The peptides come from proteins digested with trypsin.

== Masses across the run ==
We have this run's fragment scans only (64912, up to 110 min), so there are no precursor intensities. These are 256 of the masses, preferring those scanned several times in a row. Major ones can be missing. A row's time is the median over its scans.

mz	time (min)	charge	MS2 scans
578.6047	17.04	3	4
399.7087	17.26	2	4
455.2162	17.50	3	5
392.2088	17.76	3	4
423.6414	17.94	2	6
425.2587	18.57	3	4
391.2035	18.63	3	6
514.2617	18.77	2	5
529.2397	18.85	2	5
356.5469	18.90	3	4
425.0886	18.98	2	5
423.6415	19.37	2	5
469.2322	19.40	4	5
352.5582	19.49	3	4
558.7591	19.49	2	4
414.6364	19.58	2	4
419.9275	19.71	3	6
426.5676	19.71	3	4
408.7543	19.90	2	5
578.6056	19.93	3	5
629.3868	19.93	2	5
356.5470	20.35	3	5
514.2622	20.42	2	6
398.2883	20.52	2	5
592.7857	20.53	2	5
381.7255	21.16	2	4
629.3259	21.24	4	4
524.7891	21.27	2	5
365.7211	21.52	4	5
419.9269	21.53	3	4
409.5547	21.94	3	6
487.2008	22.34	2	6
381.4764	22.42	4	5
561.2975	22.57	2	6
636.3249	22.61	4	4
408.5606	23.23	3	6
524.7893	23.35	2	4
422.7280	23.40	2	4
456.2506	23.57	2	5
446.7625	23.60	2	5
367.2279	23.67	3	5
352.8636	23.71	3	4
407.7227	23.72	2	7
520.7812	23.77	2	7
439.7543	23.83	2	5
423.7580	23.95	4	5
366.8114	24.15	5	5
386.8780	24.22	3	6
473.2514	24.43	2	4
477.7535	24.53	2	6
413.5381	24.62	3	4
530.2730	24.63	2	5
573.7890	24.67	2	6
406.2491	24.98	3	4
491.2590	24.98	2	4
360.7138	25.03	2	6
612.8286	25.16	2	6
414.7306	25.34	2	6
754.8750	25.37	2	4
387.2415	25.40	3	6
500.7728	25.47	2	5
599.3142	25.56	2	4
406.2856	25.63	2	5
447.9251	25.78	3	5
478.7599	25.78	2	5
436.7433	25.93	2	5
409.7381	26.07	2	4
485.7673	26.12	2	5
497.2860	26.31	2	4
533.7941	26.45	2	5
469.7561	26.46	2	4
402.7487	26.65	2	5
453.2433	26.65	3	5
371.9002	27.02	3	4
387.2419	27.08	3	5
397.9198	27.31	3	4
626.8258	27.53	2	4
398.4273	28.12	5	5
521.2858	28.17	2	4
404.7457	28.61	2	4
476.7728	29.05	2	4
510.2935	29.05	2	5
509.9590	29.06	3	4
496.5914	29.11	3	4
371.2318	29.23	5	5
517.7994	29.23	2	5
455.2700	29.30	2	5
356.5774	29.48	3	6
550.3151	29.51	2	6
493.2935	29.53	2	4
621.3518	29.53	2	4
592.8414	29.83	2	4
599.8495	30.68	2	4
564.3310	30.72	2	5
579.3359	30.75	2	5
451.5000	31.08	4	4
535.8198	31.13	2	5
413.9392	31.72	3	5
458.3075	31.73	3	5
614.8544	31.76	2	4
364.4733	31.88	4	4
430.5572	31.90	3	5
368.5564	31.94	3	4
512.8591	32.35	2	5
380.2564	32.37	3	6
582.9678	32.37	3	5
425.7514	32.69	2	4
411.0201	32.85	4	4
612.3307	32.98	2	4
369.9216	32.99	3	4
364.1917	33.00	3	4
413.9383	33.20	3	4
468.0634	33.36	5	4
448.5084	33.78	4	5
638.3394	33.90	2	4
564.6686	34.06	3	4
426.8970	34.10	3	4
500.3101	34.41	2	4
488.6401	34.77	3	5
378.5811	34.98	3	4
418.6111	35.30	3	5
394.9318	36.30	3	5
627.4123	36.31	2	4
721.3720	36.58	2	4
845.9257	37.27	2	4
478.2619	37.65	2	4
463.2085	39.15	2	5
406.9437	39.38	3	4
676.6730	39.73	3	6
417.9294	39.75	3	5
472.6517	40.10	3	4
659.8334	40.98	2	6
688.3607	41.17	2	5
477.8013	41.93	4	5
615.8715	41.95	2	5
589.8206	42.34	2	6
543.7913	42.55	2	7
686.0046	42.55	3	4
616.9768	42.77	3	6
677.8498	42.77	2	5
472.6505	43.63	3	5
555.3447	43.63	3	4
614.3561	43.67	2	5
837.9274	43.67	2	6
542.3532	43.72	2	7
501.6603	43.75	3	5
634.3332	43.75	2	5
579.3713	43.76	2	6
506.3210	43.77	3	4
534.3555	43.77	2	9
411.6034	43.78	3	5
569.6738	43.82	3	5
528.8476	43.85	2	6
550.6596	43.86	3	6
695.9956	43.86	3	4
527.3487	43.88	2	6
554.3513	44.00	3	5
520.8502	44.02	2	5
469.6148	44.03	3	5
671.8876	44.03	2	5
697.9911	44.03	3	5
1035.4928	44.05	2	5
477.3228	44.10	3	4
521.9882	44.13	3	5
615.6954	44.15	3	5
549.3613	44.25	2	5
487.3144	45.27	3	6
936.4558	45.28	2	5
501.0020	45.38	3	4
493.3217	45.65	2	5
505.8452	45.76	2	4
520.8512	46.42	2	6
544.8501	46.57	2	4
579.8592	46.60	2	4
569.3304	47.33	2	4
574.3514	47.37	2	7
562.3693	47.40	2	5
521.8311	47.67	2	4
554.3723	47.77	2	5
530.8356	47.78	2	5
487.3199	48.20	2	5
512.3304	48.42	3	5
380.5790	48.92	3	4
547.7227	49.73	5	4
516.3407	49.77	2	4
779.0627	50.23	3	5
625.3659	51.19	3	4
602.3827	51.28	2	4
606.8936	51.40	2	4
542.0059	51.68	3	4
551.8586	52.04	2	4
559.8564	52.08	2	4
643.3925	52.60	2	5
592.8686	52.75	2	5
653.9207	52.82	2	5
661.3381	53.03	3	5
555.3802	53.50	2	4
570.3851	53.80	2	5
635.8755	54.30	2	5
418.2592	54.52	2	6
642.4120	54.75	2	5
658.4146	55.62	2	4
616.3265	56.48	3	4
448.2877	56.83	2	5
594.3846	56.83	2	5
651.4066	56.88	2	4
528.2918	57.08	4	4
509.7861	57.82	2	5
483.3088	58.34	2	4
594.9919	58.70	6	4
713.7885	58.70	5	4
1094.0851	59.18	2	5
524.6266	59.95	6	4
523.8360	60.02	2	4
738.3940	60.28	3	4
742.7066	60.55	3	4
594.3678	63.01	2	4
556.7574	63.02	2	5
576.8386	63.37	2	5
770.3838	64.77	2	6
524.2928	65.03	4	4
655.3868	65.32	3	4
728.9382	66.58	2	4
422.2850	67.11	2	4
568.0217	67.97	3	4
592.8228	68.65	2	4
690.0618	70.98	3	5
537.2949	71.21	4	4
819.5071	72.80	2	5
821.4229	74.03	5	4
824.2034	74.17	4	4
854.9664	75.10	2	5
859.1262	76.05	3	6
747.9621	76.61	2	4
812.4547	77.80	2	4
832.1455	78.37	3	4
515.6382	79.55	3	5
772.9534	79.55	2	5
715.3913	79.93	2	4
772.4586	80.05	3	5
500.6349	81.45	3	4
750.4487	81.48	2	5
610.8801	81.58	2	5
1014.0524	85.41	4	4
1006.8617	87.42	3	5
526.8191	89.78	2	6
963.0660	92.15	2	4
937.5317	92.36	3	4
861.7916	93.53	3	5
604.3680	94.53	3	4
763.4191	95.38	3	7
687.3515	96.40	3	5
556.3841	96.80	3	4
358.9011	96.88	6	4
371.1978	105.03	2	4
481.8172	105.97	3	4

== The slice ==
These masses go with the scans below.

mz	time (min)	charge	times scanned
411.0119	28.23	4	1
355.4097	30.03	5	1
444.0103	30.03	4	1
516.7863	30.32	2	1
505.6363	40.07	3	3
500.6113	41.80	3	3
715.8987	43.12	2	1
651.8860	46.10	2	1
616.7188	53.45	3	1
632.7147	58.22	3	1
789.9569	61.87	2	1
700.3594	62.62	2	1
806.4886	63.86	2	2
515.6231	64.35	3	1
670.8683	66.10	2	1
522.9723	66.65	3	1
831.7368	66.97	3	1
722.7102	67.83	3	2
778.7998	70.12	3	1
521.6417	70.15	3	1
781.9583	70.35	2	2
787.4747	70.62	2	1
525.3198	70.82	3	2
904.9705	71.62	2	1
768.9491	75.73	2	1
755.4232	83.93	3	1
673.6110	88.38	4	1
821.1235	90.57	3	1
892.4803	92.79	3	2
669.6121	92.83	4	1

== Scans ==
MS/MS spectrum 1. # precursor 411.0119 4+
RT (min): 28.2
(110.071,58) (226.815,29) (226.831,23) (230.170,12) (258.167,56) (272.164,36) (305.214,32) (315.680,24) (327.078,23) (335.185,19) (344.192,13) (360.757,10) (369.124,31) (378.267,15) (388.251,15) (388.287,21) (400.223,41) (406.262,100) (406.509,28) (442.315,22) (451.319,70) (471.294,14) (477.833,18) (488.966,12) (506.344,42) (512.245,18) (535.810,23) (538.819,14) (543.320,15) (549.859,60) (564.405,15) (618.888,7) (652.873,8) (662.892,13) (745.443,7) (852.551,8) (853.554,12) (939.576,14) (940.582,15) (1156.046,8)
Candidate peptides:
1) [TMTpro]-THSGAK[TMTpro]K[TMTpro] | very strong
Peak annotations: 110.07 [Imm-H]; 272.16 [b2++]; 305.21 [intact tag]; 315.68 [b3++]; 335.19 [b4-H2O++]; 344.19 [b4++]; 378.27 [a1]; 406.26 [b1]; 406.51 [prec-H2O++++]; 442.32 [y2++]; 451.32 [y1]; 477.83 [y3++]; 506.34 [y4++]; 543.32 [b2]; 549.86 [y5++]

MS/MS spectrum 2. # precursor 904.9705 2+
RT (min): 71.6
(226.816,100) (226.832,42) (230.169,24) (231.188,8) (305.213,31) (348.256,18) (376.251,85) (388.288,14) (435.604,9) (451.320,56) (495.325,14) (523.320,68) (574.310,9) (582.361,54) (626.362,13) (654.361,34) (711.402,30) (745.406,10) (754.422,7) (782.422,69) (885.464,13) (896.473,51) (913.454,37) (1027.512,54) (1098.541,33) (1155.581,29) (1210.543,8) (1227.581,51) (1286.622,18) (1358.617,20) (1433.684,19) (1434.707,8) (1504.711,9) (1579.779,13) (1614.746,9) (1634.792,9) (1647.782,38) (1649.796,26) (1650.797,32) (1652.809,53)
Candidate peptides:
1) [TMTpro]-AFMQMNAEMK[TMTpro] | very strong
Peak annotations: 305.21 [intact tag]; 348.26 [a1]; 376.25 [b1]; 451.32 [y1]; 495.33 [a2]; 523.32 [b2]; 582.36 [y2]; 626.36 [a3]; 654.36 [b3]; 711.40 [y3]; 754.42 [a4]; 782.42 [b4]; 885.46 [a5]; 913.45 [b5]; 1098.54 [b7]; 1155.58 [y7]; 1227.58 [b8]; 1286.62 [y8]; 1358.62 [b9]; 1433.68 [y9]

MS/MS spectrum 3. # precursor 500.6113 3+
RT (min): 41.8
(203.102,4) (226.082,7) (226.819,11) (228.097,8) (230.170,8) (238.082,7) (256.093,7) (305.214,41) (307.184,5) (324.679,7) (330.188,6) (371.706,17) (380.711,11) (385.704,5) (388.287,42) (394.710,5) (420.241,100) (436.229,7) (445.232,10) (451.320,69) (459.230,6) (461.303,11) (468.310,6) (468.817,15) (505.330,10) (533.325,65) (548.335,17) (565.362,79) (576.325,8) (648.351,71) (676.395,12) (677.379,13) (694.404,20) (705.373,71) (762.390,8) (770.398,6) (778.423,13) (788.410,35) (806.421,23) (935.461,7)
Candidate peptides:
1) [TMTpro]-DLDGTENK[TMTpro] | moderate
2) [TMTpro]-DIDGTENK[TMTpro] | very weak
Peak annotations, taking the likeliest candidate: 305.21 [intact tag]; 420.24 [b1]; 451.32 [y1]; 505.33 [a2]; 533.33 [b2]; 548.34 [y2-NH3]; 565.36 [y2]; 648.35 [b3]; 676.40 [y3-H2O]; 677.38 [y3-NH3]; 694.40 [y3]; 705.37 [b4]; 778.42 [y4-NH3]; 788.41 [b5-H2O]; 806.42 [b5]; 935.46 [b6]

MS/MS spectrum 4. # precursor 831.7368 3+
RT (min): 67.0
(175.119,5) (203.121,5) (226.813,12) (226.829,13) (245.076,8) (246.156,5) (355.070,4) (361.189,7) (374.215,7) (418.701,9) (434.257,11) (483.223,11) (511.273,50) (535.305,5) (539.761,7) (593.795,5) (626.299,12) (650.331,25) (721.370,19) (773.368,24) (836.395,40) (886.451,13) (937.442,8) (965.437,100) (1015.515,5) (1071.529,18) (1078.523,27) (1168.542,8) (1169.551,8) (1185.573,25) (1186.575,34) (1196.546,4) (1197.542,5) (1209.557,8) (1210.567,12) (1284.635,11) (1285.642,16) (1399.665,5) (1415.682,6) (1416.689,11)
Candidate peptides:
1) [TMTpro]-ETDADEIMVNGQIFDHQAR | very strong
Peak annotations: 175.12 [y1]; 245.08 [int. DE]; 246.16 [y2]; 374.22 [y3]; 434.26 [b1]; 511.27 [y4]; 535.31 [b2]; 626.30 [y5]; 650.33 [b3]; 721.37 [b4]; 773.37 [y6]; 836.40 [b5]; 886.45 [y7]; 937.44 [a6]; 965.44 [b6]; 1071.53 [y9]; 1078.52 [b7]; 1168.54 [y10-NH3]; 1169.55 [y10-NH3 iso1]; 1185.57 [y10]; 1186.58 [y10 iso1]; 1209.56 [b8]; 1210.57 [b8 iso1]; 1284.64 [y11]; 1285.64 [y11 iso1]; 1415.68 [y12]

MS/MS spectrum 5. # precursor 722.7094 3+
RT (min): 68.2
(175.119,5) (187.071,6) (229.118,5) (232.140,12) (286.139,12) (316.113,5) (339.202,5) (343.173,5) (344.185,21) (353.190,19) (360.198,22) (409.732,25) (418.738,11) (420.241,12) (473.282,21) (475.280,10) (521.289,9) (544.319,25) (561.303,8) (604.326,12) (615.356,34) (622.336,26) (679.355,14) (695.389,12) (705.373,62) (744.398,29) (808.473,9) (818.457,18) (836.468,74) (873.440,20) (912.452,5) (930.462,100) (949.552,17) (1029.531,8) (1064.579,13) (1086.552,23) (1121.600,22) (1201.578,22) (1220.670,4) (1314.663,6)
Candidate peptides:
1) [TMTpro]-DTTTIIDGVGEESAIQGR | very strong
Peak annotations: 175.12 [y1]; 187.07 [int. GE]; 229.12 [int. ID]; 232.14 [y2]; 286.14 [int. IDG]; 316.11 [int. GEE]; 343.17 [y3-NH3]; 360.20 [y3]; 420.24 [b1]; 473.28 [y4]; 521.29 [b2]; 544.32 [y5]; 604.33 [b3-H2O]; 622.34 [b3]; 705.37 [b4-H2O]; 808.47 [a5]; 818.46 [b5-H2O]; 836.47 [b5]; 949.55 [b6]; 1064.58 [b7]; 1121.60 [b8]; 1220.67 [b9]

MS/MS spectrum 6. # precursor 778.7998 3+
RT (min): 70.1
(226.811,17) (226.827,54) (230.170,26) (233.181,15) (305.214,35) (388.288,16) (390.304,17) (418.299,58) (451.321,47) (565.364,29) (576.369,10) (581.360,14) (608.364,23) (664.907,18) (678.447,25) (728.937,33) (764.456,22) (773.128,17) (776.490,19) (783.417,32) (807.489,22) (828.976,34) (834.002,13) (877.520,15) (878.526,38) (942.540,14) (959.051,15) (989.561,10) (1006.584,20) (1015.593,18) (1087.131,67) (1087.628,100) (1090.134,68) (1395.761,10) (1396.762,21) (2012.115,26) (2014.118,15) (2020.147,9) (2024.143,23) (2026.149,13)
Candidate peptides:
1) [TMTpro]-LYSDK[TMTpro]LQAELNK[TMTpro] | very strong
Peak annotations: 305.21 [intact tag]; 390.30 [a1]; 418.30 [b1]; 451.32 [y1]; 565.36 [y2]; 581.36 [b2]; 608.36 [b5++]; 664.91 [b6++]; 678.45 [y3]; 728.94 [b7++]; 764.46 [b8++]; 773.13 [prec-NH3+++]; 776.49 [y8++]; 783.42 [b4]; 807.49 [y4]; 828.98 [b9++]; 834.00 [y9++]; 877.52 [y10++]; 878.53 [y5]; 942.54 [b11++]; 959.05 [y11++]; 989.56 [y6-NH3]; 1006.58 [y6]

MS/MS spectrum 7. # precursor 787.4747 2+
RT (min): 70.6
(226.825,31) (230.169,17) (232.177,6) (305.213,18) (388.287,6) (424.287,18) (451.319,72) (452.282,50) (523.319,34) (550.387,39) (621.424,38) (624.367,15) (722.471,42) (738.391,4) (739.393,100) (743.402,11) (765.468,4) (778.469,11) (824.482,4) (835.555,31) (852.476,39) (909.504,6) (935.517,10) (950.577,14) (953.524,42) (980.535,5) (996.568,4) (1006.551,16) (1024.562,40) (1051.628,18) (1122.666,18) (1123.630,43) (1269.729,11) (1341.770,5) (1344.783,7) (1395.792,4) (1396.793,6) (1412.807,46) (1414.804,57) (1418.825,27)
Candidate peptides:
1) [TMTpro]-FATDITAVK[TMTpro] | very strong
Peak annotations: 305.21 [intact tag]; 424.29 [a1]; 451.32 [y1]; 452.28 [b1]; 523.32 [b2]; 550.39 [y2]; 621.42 [y3]; 624.37 [b3]; 722.47 [y4]; 739.39 [b4]; 778.47 [prec-H2O++]; 824.48 [a5]; 835.56 [y5]; 852.48 [b5]; 935.52 [b6-H2O]; 950.58 [y6]; 953.52 [b6]; 996.57 [a7]; 1006.55 [b7-H2O]; 1024.56 [b7]; 1051.63 [y7]; 1122.67 [y8]; 1123.63 [b8]

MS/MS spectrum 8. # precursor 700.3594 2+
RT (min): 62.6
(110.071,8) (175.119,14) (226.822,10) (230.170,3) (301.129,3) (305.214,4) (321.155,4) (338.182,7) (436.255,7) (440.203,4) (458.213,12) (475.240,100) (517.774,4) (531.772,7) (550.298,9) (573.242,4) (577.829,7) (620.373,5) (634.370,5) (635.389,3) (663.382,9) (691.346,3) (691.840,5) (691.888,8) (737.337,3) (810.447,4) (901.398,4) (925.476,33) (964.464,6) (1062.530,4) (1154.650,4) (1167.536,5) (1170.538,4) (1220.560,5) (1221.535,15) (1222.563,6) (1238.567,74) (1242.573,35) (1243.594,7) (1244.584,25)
Candidate peptides:
1) [TMTpro]-MNIFDHYR | very strong
Peak annotations: 110.07 [Imm-H]; 175.12 [y1]; 301.13 [int. HY]; 305.21 [intact tag]; 321.16 [y2-NH3]; 338.18 [y2]; 436.26 [b1]; 458.21 [y3-NH3]; 475.24 [y3]; 531.77 [b6++]; 550.30 [b2]; 573.24 [y4-NH3]; 635.39 [a3]; 663.38 [b3]; 691.84 [prec-NH3++]; 737.34 [y5]; 810.45 [b4]; 925.48 [b5]; 964.46 [y7]; 1062.53 [b6]

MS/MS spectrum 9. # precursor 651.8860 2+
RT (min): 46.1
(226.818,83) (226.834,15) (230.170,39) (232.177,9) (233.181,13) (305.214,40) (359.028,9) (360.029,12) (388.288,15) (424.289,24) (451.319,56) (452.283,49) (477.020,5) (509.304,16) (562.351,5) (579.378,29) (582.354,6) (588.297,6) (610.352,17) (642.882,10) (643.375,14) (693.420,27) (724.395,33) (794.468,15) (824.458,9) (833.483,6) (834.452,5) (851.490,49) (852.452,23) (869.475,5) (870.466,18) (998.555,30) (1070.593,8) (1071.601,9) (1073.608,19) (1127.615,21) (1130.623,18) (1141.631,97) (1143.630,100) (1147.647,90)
Candidate peptides:
1) [TMTpro]-FGGGTQK[TMTpro] | very weak
Peak annotations: 305.21 [intact tag]; 424.29 [a1]; 451.32 [y1]; 452.28 [b1]; 509.30 [b2]; 562.35 [y2-NH3]; 579.38 [y2]; 642.88 [prec-H2O++]; 643.38 [prec-NH3++]; 724.40 [b5]; 794.47 [y5]; 824.46 [a6]; 833.48 [y6-H2O]; 851.49 [y6]; 852.45 [b6]

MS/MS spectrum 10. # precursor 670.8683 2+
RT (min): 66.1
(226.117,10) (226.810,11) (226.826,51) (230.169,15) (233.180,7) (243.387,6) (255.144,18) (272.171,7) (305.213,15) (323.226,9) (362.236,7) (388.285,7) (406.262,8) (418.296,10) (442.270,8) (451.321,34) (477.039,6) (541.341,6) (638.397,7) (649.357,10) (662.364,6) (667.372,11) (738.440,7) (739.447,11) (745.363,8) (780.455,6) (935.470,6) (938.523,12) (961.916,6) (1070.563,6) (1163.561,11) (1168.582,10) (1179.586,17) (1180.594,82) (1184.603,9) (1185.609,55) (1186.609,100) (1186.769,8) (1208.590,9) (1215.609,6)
Candidate peptides:
1) [TMTpro]-TFNITGMPR | strong
Peak annotations: 255.14 [y2-NH3]; 272.17 [y2]; 305.21 [intact tag]; 406.26 [b1]; 649.36 [b3-H2O]; 667.37 [b3]; 780.46 [b4]; 935.47 [y8]; 938.52 [b6]

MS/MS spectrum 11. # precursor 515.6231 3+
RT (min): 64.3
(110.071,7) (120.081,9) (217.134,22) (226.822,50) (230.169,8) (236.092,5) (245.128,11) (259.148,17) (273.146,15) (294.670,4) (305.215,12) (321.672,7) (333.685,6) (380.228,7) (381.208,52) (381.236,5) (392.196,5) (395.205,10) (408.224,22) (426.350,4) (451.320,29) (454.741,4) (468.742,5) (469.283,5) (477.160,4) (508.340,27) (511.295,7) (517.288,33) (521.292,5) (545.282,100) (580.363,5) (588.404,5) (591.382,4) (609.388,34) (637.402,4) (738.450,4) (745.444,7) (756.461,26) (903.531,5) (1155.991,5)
Candidate peptides:
1) [TMTpro]-CHPFFTGK[TMTpro] | very strong
Peak annotations: 110.07 [Imm-H]; 120.08 [Imm-F]; 217.13 [int. PF-CO]; 245.13 [int. PF]; 273.15 [b2++]; 305.22 [intact tag]; 321.67 [b3++]; 380.23 [a1]; 392.20 [int. PFF]; 395.21 [b4++]; 408.22 [b1]; 451.32 [y1]; 468.74 [b5++]; 508.34 [y2]; 517.29 [a2]; 545.28 [b2]; 591.38 [y3-H2O]; 609.39 [y3]; 738.45 [y4-H2O]; 756.46 [y4]; 903.53 [y5]

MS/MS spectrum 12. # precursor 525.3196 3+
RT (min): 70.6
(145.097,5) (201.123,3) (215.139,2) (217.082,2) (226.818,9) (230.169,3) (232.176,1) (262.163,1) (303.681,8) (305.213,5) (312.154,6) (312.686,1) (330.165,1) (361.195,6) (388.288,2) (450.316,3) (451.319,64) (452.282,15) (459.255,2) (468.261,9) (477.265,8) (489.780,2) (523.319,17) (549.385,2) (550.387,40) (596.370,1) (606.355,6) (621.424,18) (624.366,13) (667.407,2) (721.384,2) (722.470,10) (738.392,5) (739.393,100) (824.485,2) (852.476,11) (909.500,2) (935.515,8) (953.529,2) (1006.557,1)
Same neutral mass as scan 7, at another charge and at about the same time. The peaks in common include that scan's b3, b4, b5, b6, y1, y2, y3 and y4.
Candidate peptides:
1) [TMTpro]-FATDITAVK[TMTpro] | very strong
Peak annotations: 215.14 [int. IT]; 217.08 [int. TD]; 305.21 [intact tag]; 312.15 [int. TDI-H2O]; 330.17 [int. TDI]; 451.32 [y1]; 452.28 [b1]; 523.32 [b2]; 550.39 [y2]; 596.37 [a3]; 606.36 [b3-H2O]; 621.42 [y3]; 624.37 [b3]; 721.38 [b4-H2O]; 722.47 [y4]; 739.39 [b4]; 824.49 [a5]; 852.48 [b5]; 935.52 [b6-H2O]; 953.53 [b6]; 1006.56 [b7-H2O]

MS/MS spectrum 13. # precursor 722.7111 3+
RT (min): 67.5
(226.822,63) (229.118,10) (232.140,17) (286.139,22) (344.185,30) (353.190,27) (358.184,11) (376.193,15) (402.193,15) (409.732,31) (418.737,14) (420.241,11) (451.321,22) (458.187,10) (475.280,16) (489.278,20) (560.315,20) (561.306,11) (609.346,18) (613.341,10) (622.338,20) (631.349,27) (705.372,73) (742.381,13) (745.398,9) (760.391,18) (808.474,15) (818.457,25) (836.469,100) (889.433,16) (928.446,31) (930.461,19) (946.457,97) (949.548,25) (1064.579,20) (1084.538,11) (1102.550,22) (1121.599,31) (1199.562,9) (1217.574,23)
The same precursor as scan 5. Recurring here: scan 5's b1, b3, b5, b6, b7, b8 and y2.
Candidate peptides:
1) [TMTpro]-DTTTIIDGVGEESAIQGR | very strong
Peak annotations: 229.12 [int. ID]; 232.14 [y2]; 286.14 [int. IDG]; 420.24 [b1]; 613.34 [y6-H2O]; 622.34 [b3]; 631.35 [y6]; 705.37 [b4-H2O]; 742.38 [y7-H2O]; 760.39 [y7]; 808.47 [a5]; 818.46 [b5-H2O]; 836.47 [b5]; 889.43 [y8]; 928.45 [y9-H2O]; 946.46 [y9]; 949.55 [b6]; 1064.58 [b7]; 1084.54 [y11-H2O]; 1102.55 [y11]; 1121.60 [b8]; 1199.56 [y12-H2O]; 1217.57 [y12]

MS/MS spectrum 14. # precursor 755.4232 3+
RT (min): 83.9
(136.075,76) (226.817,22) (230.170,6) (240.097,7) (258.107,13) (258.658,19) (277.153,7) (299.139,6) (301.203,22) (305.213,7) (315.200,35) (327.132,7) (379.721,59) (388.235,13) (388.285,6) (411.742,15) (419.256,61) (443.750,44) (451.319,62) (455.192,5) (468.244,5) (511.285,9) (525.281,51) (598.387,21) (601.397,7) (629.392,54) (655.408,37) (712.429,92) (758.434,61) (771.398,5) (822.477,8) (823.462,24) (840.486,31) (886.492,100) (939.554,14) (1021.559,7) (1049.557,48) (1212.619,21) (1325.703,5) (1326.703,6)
Candidate peptides:
1) [TMTpro]-NPLEQYYLVQGGFK[TMTpro] | very strong
Peak annotations: 136.08 [Imm-Y]; 240.10 [int. EQ-H2O]; 258.11 [int. EQ]; 277.15 [int. YL]; 299.14 [int. YY-CO]; 305.21 [intact tag]; 327.13 [int. YY]; 419.26 [b1]; 451.32 [y1]; 455.19 [int. QYY]; 468.24 [int. PLEQ]; 598.39 [y2]; 601.40 [a3]; 629.39 [b3]; 655.41 [y3]; 712.43 [y4]; 758.43 [b4]; 823.46 [y5-NH3]; 840.49 [y5]; 886.49 [b5]; 939.55 [y6]; 1021.56 [a6]; 1049.56 [b6]; 1212.62 [b7]; 1325.70 [b8]; 1326.70 [b8 iso1]

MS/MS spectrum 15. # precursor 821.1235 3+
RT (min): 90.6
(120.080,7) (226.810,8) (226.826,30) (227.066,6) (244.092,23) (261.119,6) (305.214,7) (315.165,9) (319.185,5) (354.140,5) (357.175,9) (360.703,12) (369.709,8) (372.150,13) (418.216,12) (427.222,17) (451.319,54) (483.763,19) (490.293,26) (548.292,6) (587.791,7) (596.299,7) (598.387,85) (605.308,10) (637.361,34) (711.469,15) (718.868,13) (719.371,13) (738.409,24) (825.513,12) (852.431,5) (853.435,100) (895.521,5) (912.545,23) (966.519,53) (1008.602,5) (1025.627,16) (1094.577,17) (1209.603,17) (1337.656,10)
Candidate peptides:
1) [TMTpro]-GQFTDLQDQVISNLFK[TMTpro] | very strong
Peak annotations: 120.08 [Imm-F]; 244.09 [int. QD]; 305.21 [intact tag]; 315.17 [int. ISN]; 357.18 [int. DLQ]; 372.15 [int. QDQ]; 451.32 [y1]; 490.29 [b2]; 598.39 [y2]; 637.36 [b3]; 711.47 [y3]; 738.41 [b4]; 825.51 [y4]; 853.44 [b5]; 895.52 [y5-NH3]; 912.55 [y5]; 966.52 [b6]; 1008.60 [y6-NH3]; 1025.63 [y6]; 1094.58 [b7]; 1209.60 [b8]; 1337.66 [b9]

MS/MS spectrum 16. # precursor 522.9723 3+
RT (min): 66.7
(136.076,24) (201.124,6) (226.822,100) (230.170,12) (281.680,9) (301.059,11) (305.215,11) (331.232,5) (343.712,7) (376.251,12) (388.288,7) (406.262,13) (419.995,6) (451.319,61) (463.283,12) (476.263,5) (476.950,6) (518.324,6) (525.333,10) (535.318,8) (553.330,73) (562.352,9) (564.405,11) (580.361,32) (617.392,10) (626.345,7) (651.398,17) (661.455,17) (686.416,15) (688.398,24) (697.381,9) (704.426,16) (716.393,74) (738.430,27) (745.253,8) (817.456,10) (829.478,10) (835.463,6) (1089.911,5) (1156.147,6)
Candidate peptides:
1) [TMTpro]-TFYISAEK[TMTpro] | very strong
Peak annotations: 136.08 [Imm-Y]; 201.12 [int. IS]; 281.68 [y2-H2O++]; 305.22 [intact tag]; 406.26 [b1]; 451.32 [y1]; 525.33 [a2]; 535.32 [b2-H2O]; 553.33 [b2]; 562.35 [y2-H2O]; 580.36 [y2]; 651.40 [y3]; 688.40 [a3]; 716.39 [b3]; 738.43 [y4]; 829.48 [b4]

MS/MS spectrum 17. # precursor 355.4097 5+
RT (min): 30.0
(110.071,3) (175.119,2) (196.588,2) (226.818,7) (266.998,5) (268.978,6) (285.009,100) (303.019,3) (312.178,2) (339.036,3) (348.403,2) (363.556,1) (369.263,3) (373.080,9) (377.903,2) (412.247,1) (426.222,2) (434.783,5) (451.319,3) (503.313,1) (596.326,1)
Candidate peptides:
1) [TMTpro]-K[TMTpro]MHTAGINHR | strong
Peak annotations: 110.07 [Imm-H]; 175.12 [y1]; 312.18 [y2]; 369.26 [b1++]; 412.25 [b6+++]; 426.22 [y3]; 434.78 [b2++]; 503.31 [b3++]; 596.33 [y5]

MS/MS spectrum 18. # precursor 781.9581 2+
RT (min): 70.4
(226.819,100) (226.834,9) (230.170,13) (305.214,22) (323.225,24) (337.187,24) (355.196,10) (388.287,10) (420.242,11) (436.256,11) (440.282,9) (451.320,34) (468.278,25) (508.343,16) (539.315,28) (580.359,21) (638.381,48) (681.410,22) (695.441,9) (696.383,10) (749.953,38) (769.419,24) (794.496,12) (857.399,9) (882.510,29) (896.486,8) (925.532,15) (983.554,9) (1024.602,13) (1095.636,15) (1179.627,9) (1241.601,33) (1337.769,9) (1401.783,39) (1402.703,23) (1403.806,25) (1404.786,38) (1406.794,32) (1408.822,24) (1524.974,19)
Candidate peptides:
1) [TMTpro]-YAVMLTEK[TMTpro] | very strong
Peak annotations: 305.21 [intact tag]; 440.28 [a1]; 451.32 [y1]; 468.28 [b1]; 539.32 [b2]; 580.36 [y2]; 638.38 [b3]; 681.41 [y3]; 769.42 [b4]; 794.50 [y4]; 882.51 [b5]; 925.53 [y5]; 983.55 [b6]; 1024.60 [y6]; 1095.64 [y7]

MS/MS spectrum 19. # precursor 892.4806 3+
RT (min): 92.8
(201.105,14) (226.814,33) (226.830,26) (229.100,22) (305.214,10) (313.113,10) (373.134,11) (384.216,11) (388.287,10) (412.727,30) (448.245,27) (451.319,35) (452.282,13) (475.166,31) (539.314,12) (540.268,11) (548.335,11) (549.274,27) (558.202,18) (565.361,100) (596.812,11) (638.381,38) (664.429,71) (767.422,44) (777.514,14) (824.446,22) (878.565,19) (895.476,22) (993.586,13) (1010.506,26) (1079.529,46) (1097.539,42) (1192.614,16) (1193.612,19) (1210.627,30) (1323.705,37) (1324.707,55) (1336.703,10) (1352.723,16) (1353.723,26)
Candidate peptides:
1) [TMTpro]-FSVEGADSILPMMDTLVNK[TMTpro] | very strong
Peak annotations: 201.11 [int. PM-CO]; 229.10 [int. PM]; 305.21 [intact tag]; 373.13 [int. EGAD]; 451.32 [y1]; 452.28 [b1]; 475.17 [int. PMMD]; 539.31 [b2]; 548.34 [y2-NH3]; 565.36 [y2]; 638.38 [b3]; 664.43 [y3]; 767.42 [b4]; 777.51 [y4]; 824.45 [b5]; 878.57 [y5]; 895.48 [b6]; 993.59 [y6]; 1010.51 [b7]; 1079.53 [b8-H2O]; 1097.54 [b8]; 1192.61 [b9-H2O]; 1193.61 [b9-H2O iso1]; 1210.63 [b9]; 1323.71 [b10]; 1324.71 [b10 iso1]; 1352.72 [y9]; 1353.72 [y9 iso1]

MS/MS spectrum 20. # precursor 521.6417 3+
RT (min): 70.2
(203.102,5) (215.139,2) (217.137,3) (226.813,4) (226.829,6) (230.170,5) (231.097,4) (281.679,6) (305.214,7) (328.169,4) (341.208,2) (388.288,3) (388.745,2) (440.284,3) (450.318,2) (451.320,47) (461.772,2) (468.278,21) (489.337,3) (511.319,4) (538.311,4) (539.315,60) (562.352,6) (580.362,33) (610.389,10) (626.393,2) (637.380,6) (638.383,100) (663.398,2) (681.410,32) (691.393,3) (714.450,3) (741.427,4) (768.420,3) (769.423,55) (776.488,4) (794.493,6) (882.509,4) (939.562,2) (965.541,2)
Same neutral mass as scan 18, at another charge and at about the same time. Recurring here: that scan's b2, b3, b4, b5, y1, y2, y3 and y4.
Candidate peptides:
1) [TMTpro]-YAVMLTEK[TMTpro] | very strong
Peak annotations: 203.10 [int. TE-CO]; 215.14 [int. LT]; 231.10 [int. TE]; 281.68 [y2-H2O++]; 305.21 [intact tag]; 341.21 [y3++]; 388.75 [y4-H2O++]; 440.28 [a1]; 451.32 [y1]; 468.28 [b1]; 511.32 [a2]; 539.32 [b2]; 562.35 [y2-H2O]; 580.36 [y2]; 610.39 [a3]; 638.38 [b3]; 663.40 [y3-H2O]; 681.41 [y3]; 741.43 [a4]; 769.42 [b4]; 776.49 [y4-H2O]; 794.49 [y4]; 882.51 [b5]; 965.54 [b6-H2O]

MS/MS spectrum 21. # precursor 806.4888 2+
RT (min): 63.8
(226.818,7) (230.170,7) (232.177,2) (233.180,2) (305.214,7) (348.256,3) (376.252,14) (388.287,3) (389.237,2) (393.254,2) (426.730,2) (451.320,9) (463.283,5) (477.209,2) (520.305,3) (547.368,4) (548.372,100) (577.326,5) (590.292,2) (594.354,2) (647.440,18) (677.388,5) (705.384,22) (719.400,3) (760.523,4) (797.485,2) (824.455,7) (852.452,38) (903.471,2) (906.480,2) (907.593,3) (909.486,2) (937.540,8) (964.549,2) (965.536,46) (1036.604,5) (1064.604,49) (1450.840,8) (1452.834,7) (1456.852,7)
Candidate peptides:
1) [TMTpro]-ASGGQFIVPK[TMTpro] | very strong
Peak annotations: 305.21 [intact tag]; 348.26 [a1]; 376.25 [b1]; 451.32 [y1]; 463.28 [b2]; 520.31 [b3]; 548.37 [y2]; 577.33 [b4]; 647.44 [y3]; 677.39 [a5]; 705.38 [b5]; 760.52 [y4]; 797.49 [prec-H2O++]; 824.46 [a6]; 852.45 [b6]; 907.59 [y5]; 937.54 [a7]; 965.54 [b7]; 1036.60 [a8]; 1064.60 [b8]

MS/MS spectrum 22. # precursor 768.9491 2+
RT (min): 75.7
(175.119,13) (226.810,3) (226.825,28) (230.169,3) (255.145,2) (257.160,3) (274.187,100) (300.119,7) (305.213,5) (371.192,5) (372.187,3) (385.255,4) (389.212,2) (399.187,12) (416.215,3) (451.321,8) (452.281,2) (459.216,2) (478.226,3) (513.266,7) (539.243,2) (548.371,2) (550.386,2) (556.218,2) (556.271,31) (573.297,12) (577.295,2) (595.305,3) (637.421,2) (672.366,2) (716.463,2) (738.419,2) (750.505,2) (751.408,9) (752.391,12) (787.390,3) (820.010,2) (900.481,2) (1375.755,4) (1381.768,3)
Candidate peptides:
1) [TMTpro]-GYFDLSVK[TMTpro] | strong
Peak annotations: 305.21 [intact tag]; 451.32 [y1]; 550.39 [y2]; 637.42 [y3]; 672.37 [b3]; 750.51 [y4]; 787.39 [b4]; 900.48 [b5]

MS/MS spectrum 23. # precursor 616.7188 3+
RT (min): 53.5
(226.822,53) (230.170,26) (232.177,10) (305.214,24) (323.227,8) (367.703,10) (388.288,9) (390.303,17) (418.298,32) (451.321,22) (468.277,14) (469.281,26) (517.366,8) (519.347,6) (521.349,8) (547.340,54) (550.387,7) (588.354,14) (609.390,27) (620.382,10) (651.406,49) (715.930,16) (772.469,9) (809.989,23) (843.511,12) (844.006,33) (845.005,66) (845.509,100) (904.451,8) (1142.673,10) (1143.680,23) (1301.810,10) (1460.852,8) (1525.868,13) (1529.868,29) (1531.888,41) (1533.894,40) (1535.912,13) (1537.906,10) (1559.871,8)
Candidate peptides:
1) [TMTpro]-LEPYK[TMTpro]GTK[TMTpro] | strong
Peak annotations: 305.21 [intact tag]; 390.30 [a1]; 418.30 [b1]; 451.32 [y1]; 519.35 [a2]; 521.35 [y4++]; 547.34 [b2]; 609.39 [y3]; 620.38 [b5++]; 651.41 [y6++]; 715.93 [y7++]; 1301.81 [y6]

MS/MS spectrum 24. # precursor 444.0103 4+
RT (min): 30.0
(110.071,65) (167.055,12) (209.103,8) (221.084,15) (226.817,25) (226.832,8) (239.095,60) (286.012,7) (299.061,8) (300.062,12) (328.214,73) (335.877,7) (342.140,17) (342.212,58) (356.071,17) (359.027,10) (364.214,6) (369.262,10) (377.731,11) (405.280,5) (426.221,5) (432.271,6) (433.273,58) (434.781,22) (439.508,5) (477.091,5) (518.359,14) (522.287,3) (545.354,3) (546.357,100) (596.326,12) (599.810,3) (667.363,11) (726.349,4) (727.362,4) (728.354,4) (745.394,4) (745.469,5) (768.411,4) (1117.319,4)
The same neutral mass as scan 17, at another charge and at about the same time. The peaks in common include that scan's b1++, b2++, y3 and y5.
Candidate peptides:
1) [TMTpro]-K[TMTpro]MHTAGINHR | very strong
Peak annotations: 110.07 [Imm-H]; 335.88 [b3+++]; 369.26 [b1++]; 426.22 [y3]; 434.78 [b2++]; 439.51 [prec-H2O++++]; 596.33 [y5]; 667.36 [y6]; 768.41 [y7]

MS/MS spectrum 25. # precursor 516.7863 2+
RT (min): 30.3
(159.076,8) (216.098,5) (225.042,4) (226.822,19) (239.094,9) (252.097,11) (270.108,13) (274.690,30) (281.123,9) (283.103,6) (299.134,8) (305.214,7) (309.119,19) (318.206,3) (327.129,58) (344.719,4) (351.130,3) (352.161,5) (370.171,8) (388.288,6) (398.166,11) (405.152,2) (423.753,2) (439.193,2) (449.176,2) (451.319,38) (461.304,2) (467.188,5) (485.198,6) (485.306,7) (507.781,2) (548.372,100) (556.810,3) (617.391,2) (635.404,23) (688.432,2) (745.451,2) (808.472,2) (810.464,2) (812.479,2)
Candidate peptides: not identified

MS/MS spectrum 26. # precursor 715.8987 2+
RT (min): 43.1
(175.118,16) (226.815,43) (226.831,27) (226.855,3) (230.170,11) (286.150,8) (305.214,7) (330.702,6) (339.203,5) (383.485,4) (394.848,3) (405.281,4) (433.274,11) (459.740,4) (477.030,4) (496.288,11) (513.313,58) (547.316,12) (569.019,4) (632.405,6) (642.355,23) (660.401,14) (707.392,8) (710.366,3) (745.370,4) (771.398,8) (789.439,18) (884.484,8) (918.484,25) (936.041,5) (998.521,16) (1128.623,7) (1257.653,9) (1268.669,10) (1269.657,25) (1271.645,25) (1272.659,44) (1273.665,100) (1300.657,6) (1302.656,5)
Candidate peptides:
1) [TMTpro]-QNIEEPIQR | very strong
Peak annotations: 175.12 [y1]; 286.15 [y2-NH3]; 305.21 [intact tag]; 339.20 [int. PIQ]; 405.28 [a1]; 433.27 [b1]; 496.29 [y4-NH3]; 513.31 [y4]; 547.32 [b2]; 632.41 [a3]; 642.36 [y5]; 660.40 [b3]; 707.39 [prec-NH3++]; 771.40 [y6]; 789.44 [b4]; 884.48 [y7]; 918.48 [b5]; 998.52 [y8]; 1128.62 [b7]

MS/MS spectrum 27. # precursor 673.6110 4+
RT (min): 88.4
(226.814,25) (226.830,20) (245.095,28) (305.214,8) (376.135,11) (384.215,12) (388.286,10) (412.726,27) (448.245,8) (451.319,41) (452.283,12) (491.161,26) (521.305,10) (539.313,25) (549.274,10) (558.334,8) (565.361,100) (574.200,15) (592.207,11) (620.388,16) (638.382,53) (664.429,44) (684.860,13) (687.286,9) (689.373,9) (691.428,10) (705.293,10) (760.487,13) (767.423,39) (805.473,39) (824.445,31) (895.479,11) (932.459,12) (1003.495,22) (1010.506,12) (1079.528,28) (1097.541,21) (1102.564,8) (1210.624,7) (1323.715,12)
Relative to scan 19, this peptide measures about 15.99 Da heavier. Shared peaks include scan 19's b6, b7, b8, b9, b10, y1, y2 and y3.
Candidate peptides:
1) [TMTpro]-FSVEGADSILPMM[Oxidation]DTLVNK[TMTpro] | weak
2) [TMTpro]-FSVEGADSILPM[Oxidation]MDTLVNK[TMTpro] | weak
Peak annotations, taking the likeliest candidate: 305.21 [intact tag]; 376.14 [int. PMM[Oxidation]]; 451.32 [y1]; 452.28 [b1]; 491.16 [int. PMM[Oxidation]D]; 521.31 [b2-H2O]; 539.31 [b2]; 565.36 [y2]; 592.21 [int. PMM[Oxidation]DT]; 638.38 [b3]; 664.43 [y3]; 684.86 [y9++]; 705.29 [int. PMM[Oxidation]DTL]; 760.49 [y4-NH3]; 767.42 [b4]; 824.45 [b5]; 895.48 [b6]; 1010.51 [b7]; 1079.53 [b8-H2O]; 1097.54 [b8]; 1210.62 [b9]; 1323.72 [b10]
Probably mixed in: [TMTpro]-TTLANIVANEMGVNLR/3 at m/z 674.04, with 558.33 [y5]; 620.39 [b3]; 689.37 [y6]; 691.43 [b4]; 805.47 [b5]; 932.46 [y8]; 1003.50 [y9]; 1102.56 [y10]

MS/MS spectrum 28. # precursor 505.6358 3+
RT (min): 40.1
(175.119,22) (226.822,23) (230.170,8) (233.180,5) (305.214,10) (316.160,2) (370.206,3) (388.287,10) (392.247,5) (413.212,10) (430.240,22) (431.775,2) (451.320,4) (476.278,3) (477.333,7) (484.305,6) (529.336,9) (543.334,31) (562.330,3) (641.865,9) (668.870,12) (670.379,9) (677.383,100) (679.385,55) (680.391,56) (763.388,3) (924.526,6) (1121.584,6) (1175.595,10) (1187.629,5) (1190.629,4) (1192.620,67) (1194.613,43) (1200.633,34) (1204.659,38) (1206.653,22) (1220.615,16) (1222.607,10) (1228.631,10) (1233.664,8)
Candidate peptides:
1) [TMTpro]-SNFK[TMTpro]PSAR | strong
Peak annotations: 175.12 [y1]; 305.21 [intact tag]; 316.16 [y3-NH3]; 392.25 [b1]; 413.21 [y4-NH3]; 430.24 [y4]; 431.78 [y5++]; 543.33 [b4++]; 562.33 [y7++]

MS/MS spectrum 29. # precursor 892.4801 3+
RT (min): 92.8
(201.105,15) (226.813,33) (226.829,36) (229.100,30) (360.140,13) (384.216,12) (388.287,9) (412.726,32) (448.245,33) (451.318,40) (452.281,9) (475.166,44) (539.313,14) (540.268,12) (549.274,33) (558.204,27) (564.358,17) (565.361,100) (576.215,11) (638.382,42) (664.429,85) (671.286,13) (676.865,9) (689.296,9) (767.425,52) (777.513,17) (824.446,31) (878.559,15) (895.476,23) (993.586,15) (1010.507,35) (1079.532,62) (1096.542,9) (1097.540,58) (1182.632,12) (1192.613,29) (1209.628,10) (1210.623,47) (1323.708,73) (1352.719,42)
Same precursor as scan 19 and at about the same time. Recurring here: that scan's b10, y1, y2, y3, y4, y5, y6 and y9.
Candidate peptides:
1) [TMTpro]-FSVEGADSILPMMDTLVNK[TMTpro] | very strong
Peak annotations: 201.11 [int. PM-CO]; 229.10 [int. PM]; 360.14 [int. PMM]; 451.32 [y1]; 452.28 [b1]; 475.17 [int. PMMD]; 539.31 [b2]; 565.36 [y2]; 576.22 [int. PMMDT]; 638.38 [b3]; 664.43 [y3]; 676.87 [y9++]; 689.30 [int. PMMDTL]; 767.43 [b4]; 777.51 [y4]; 824.45 [b5]; 878.56 [y5]; 895.48 [b6]; 993.59 [y6]; 1010.51 [b7]; 1079.53 [b8-H2O]; 1097.54 [b8]; 1182.63 [a9]; 1192.61 [b9-H2O]; 1210.62 [b9]; 1323.71 [b10]; 1352.72 [y9]

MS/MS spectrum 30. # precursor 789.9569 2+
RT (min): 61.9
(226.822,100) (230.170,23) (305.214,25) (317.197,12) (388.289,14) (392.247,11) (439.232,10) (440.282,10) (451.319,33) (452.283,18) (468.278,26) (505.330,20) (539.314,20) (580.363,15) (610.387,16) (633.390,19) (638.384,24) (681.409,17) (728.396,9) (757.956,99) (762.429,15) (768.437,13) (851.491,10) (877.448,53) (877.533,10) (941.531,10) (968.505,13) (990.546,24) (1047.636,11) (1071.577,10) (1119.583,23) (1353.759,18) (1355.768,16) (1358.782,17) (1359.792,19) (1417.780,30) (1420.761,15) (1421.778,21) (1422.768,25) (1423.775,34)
Relative to scan 20, this peptide measures about 16.00 Da heavier. Recurring here: scan 20's b1, b2, b3, y1, y2 and y3.
Candidate peptides:
1) [TMTpro]-YAVM[Oxidation]LTEK[TMTpro] | very strong
Peak annotations: 305.21 [intact tag]; 440.28 [a1]; 451.32 [y1]; 468.28 [b1]; 539.31 [b2]; 580.36 [y2]; 610.39 [a3]; 638.38 [b3]; 681.41 [y3]; 757.96 [prec-CH4SO++]; 877.53 [y5-CH4SO]; 941.53 [y5]; 1047.64 [y7-CH4SO]

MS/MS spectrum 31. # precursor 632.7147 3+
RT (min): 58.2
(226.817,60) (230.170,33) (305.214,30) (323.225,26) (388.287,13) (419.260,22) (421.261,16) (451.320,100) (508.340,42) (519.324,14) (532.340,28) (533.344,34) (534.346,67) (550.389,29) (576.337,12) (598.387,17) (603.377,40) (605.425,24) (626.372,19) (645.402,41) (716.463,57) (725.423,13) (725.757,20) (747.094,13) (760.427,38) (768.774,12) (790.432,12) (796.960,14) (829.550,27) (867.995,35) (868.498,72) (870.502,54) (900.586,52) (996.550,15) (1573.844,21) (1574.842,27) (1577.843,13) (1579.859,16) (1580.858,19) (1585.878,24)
Candidate peptides:
1) [TMTpro]-NIAIIAHVDHGK[TMTpro] | very strong
Peak annotations: 305.21 [intact tag]; 419.26 [b1]; 451.32 [y1]; 508.34 [y2]; 519.32 [b7++]; 532.34 [b2]; 603.38 [b3]; 626.37 [b9++]; 645.40 [y3]; 716.46 [b4]; 760.43 [y4]; 829.55 [b5]; 900.59 [b6]; 996.55 [y6]

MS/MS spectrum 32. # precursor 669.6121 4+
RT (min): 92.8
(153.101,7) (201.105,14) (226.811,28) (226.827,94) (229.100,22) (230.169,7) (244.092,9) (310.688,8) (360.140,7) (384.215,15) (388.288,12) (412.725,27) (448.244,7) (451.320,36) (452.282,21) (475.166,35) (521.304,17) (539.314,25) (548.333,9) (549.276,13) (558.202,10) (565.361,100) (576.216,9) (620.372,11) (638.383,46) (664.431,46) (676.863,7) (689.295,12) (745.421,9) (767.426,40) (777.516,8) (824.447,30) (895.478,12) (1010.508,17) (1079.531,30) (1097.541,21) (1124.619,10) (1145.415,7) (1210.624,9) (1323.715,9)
Same neutral mass as scan 19, at another charge and at about the same time. The peaks in common include scan 19's b7, b8, b9, b10, y1, y2, y3 and y4.
Candidate peptides:
1) [TMTpro]-FSVEGADSILPMMDTLVNK[TMTpro] | very strong
Peak annotations: 201.11 [int. PM-CO]; 229.10 [int. PM]; 244.09 [int. GAD]; 360.14 [int. PMM]; 451.32 [y1]; 452.28 [b1]; 475.17 [int. PMMD]; 521.30 [b2-H2O]; 539.31 [b2]; 548.33 [y2-NH3]; 565.36 [y2]; 576.22 [int. PMMDT]; 620.37 [b3-H2O]; 638.38 [b3]; 664.43 [y3]; 676.86 [y9++]; 689.30 [int. PMMDTL]; 767.43 [b4]; 777.52 [y4]; 824.45 [b5]; 895.48 [b6]; 1010.51 [b7]; 1079.53 [b8-H2O]; 1097.54 [b8]; 1124.62 [y7]; 1210.62 [b9]; 1323.72 [b10]

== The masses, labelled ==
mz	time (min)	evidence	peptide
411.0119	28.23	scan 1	[TMTpro]-THSGAK[TMTpro]K[TMTpro]
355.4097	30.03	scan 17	[TMTpro]-K[TMTpro]MHTAGINHR
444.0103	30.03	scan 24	[TMTpro]-K[TMTpro]MHTAGINHR
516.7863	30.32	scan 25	no label
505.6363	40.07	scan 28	[TMTpro]-SNFK[TMTpro]PSAR
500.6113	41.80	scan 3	[TMTpro]-DLDGTENK[TMTpro] (I or L uncertain)
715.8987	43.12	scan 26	[TMTpro]-QNIEEPIQR
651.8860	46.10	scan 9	[TMTpro]-FGGGTQK[TMTpro] (only a guess)
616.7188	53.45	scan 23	[TMTpro]-LEPYK[TMTpro]GTK[TMTpro]
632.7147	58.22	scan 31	[TMTpro]-NIAIIAHVDHGK[TMTpro]
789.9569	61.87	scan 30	[TMTpro]-YAVM[Oxidation]LTEK[TMTpro]
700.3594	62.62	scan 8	[TMTpro]-MNIFDHYR
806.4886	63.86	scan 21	[TMTpro]-ASGGQFIVPK[TMTpro]
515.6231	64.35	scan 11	[TMTpro]-CHPFFTGK[TMTpro]
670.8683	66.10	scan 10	[TMTpro]-TFNITGMPR
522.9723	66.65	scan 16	[TMTpro]-TFYISAEK[TMTpro]
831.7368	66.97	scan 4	[TMTpro]-ETDADEIMVNGQIFDHQAR
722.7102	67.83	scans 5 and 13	[TMTpro]-DTTTIIDGVGEESAIQGR
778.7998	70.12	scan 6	[TMTpro]-LYSDK[TMTpro]LQAELNK[TMTpro]
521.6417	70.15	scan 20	[TMTpro]-YAVMLTEK[TMTpro]
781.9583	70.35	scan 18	[TMTpro]-YAVMLTEK[TMTpro]
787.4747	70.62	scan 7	[TMTpro]-FATDITAVK[TMTpro]
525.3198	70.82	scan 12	[TMTpro]-FATDITAVK[TMTpro]
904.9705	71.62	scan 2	[TMTpro]-AFMQMNAEMK[TMTpro]
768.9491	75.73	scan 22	[TMTpro]-GYFDLSVK[TMTpro]
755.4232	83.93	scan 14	[TMTpro]-NPLEQYYLVQGGFK[TMTpro]
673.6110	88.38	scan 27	[TMTpro]-FSVEGADSILPMM[Oxidation]DTLVNK[TMTpro] (site uncertain)
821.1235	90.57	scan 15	[TMTpro]-GQFTDLQDQVISNLFK[TMTpro]
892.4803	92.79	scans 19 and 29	[TMTpro]-FSVEGADSILPMMDTLVNK[TMTpro]
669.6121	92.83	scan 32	[TMTpro]-FSVEGADSILPMMDTLVNK[TMTpro]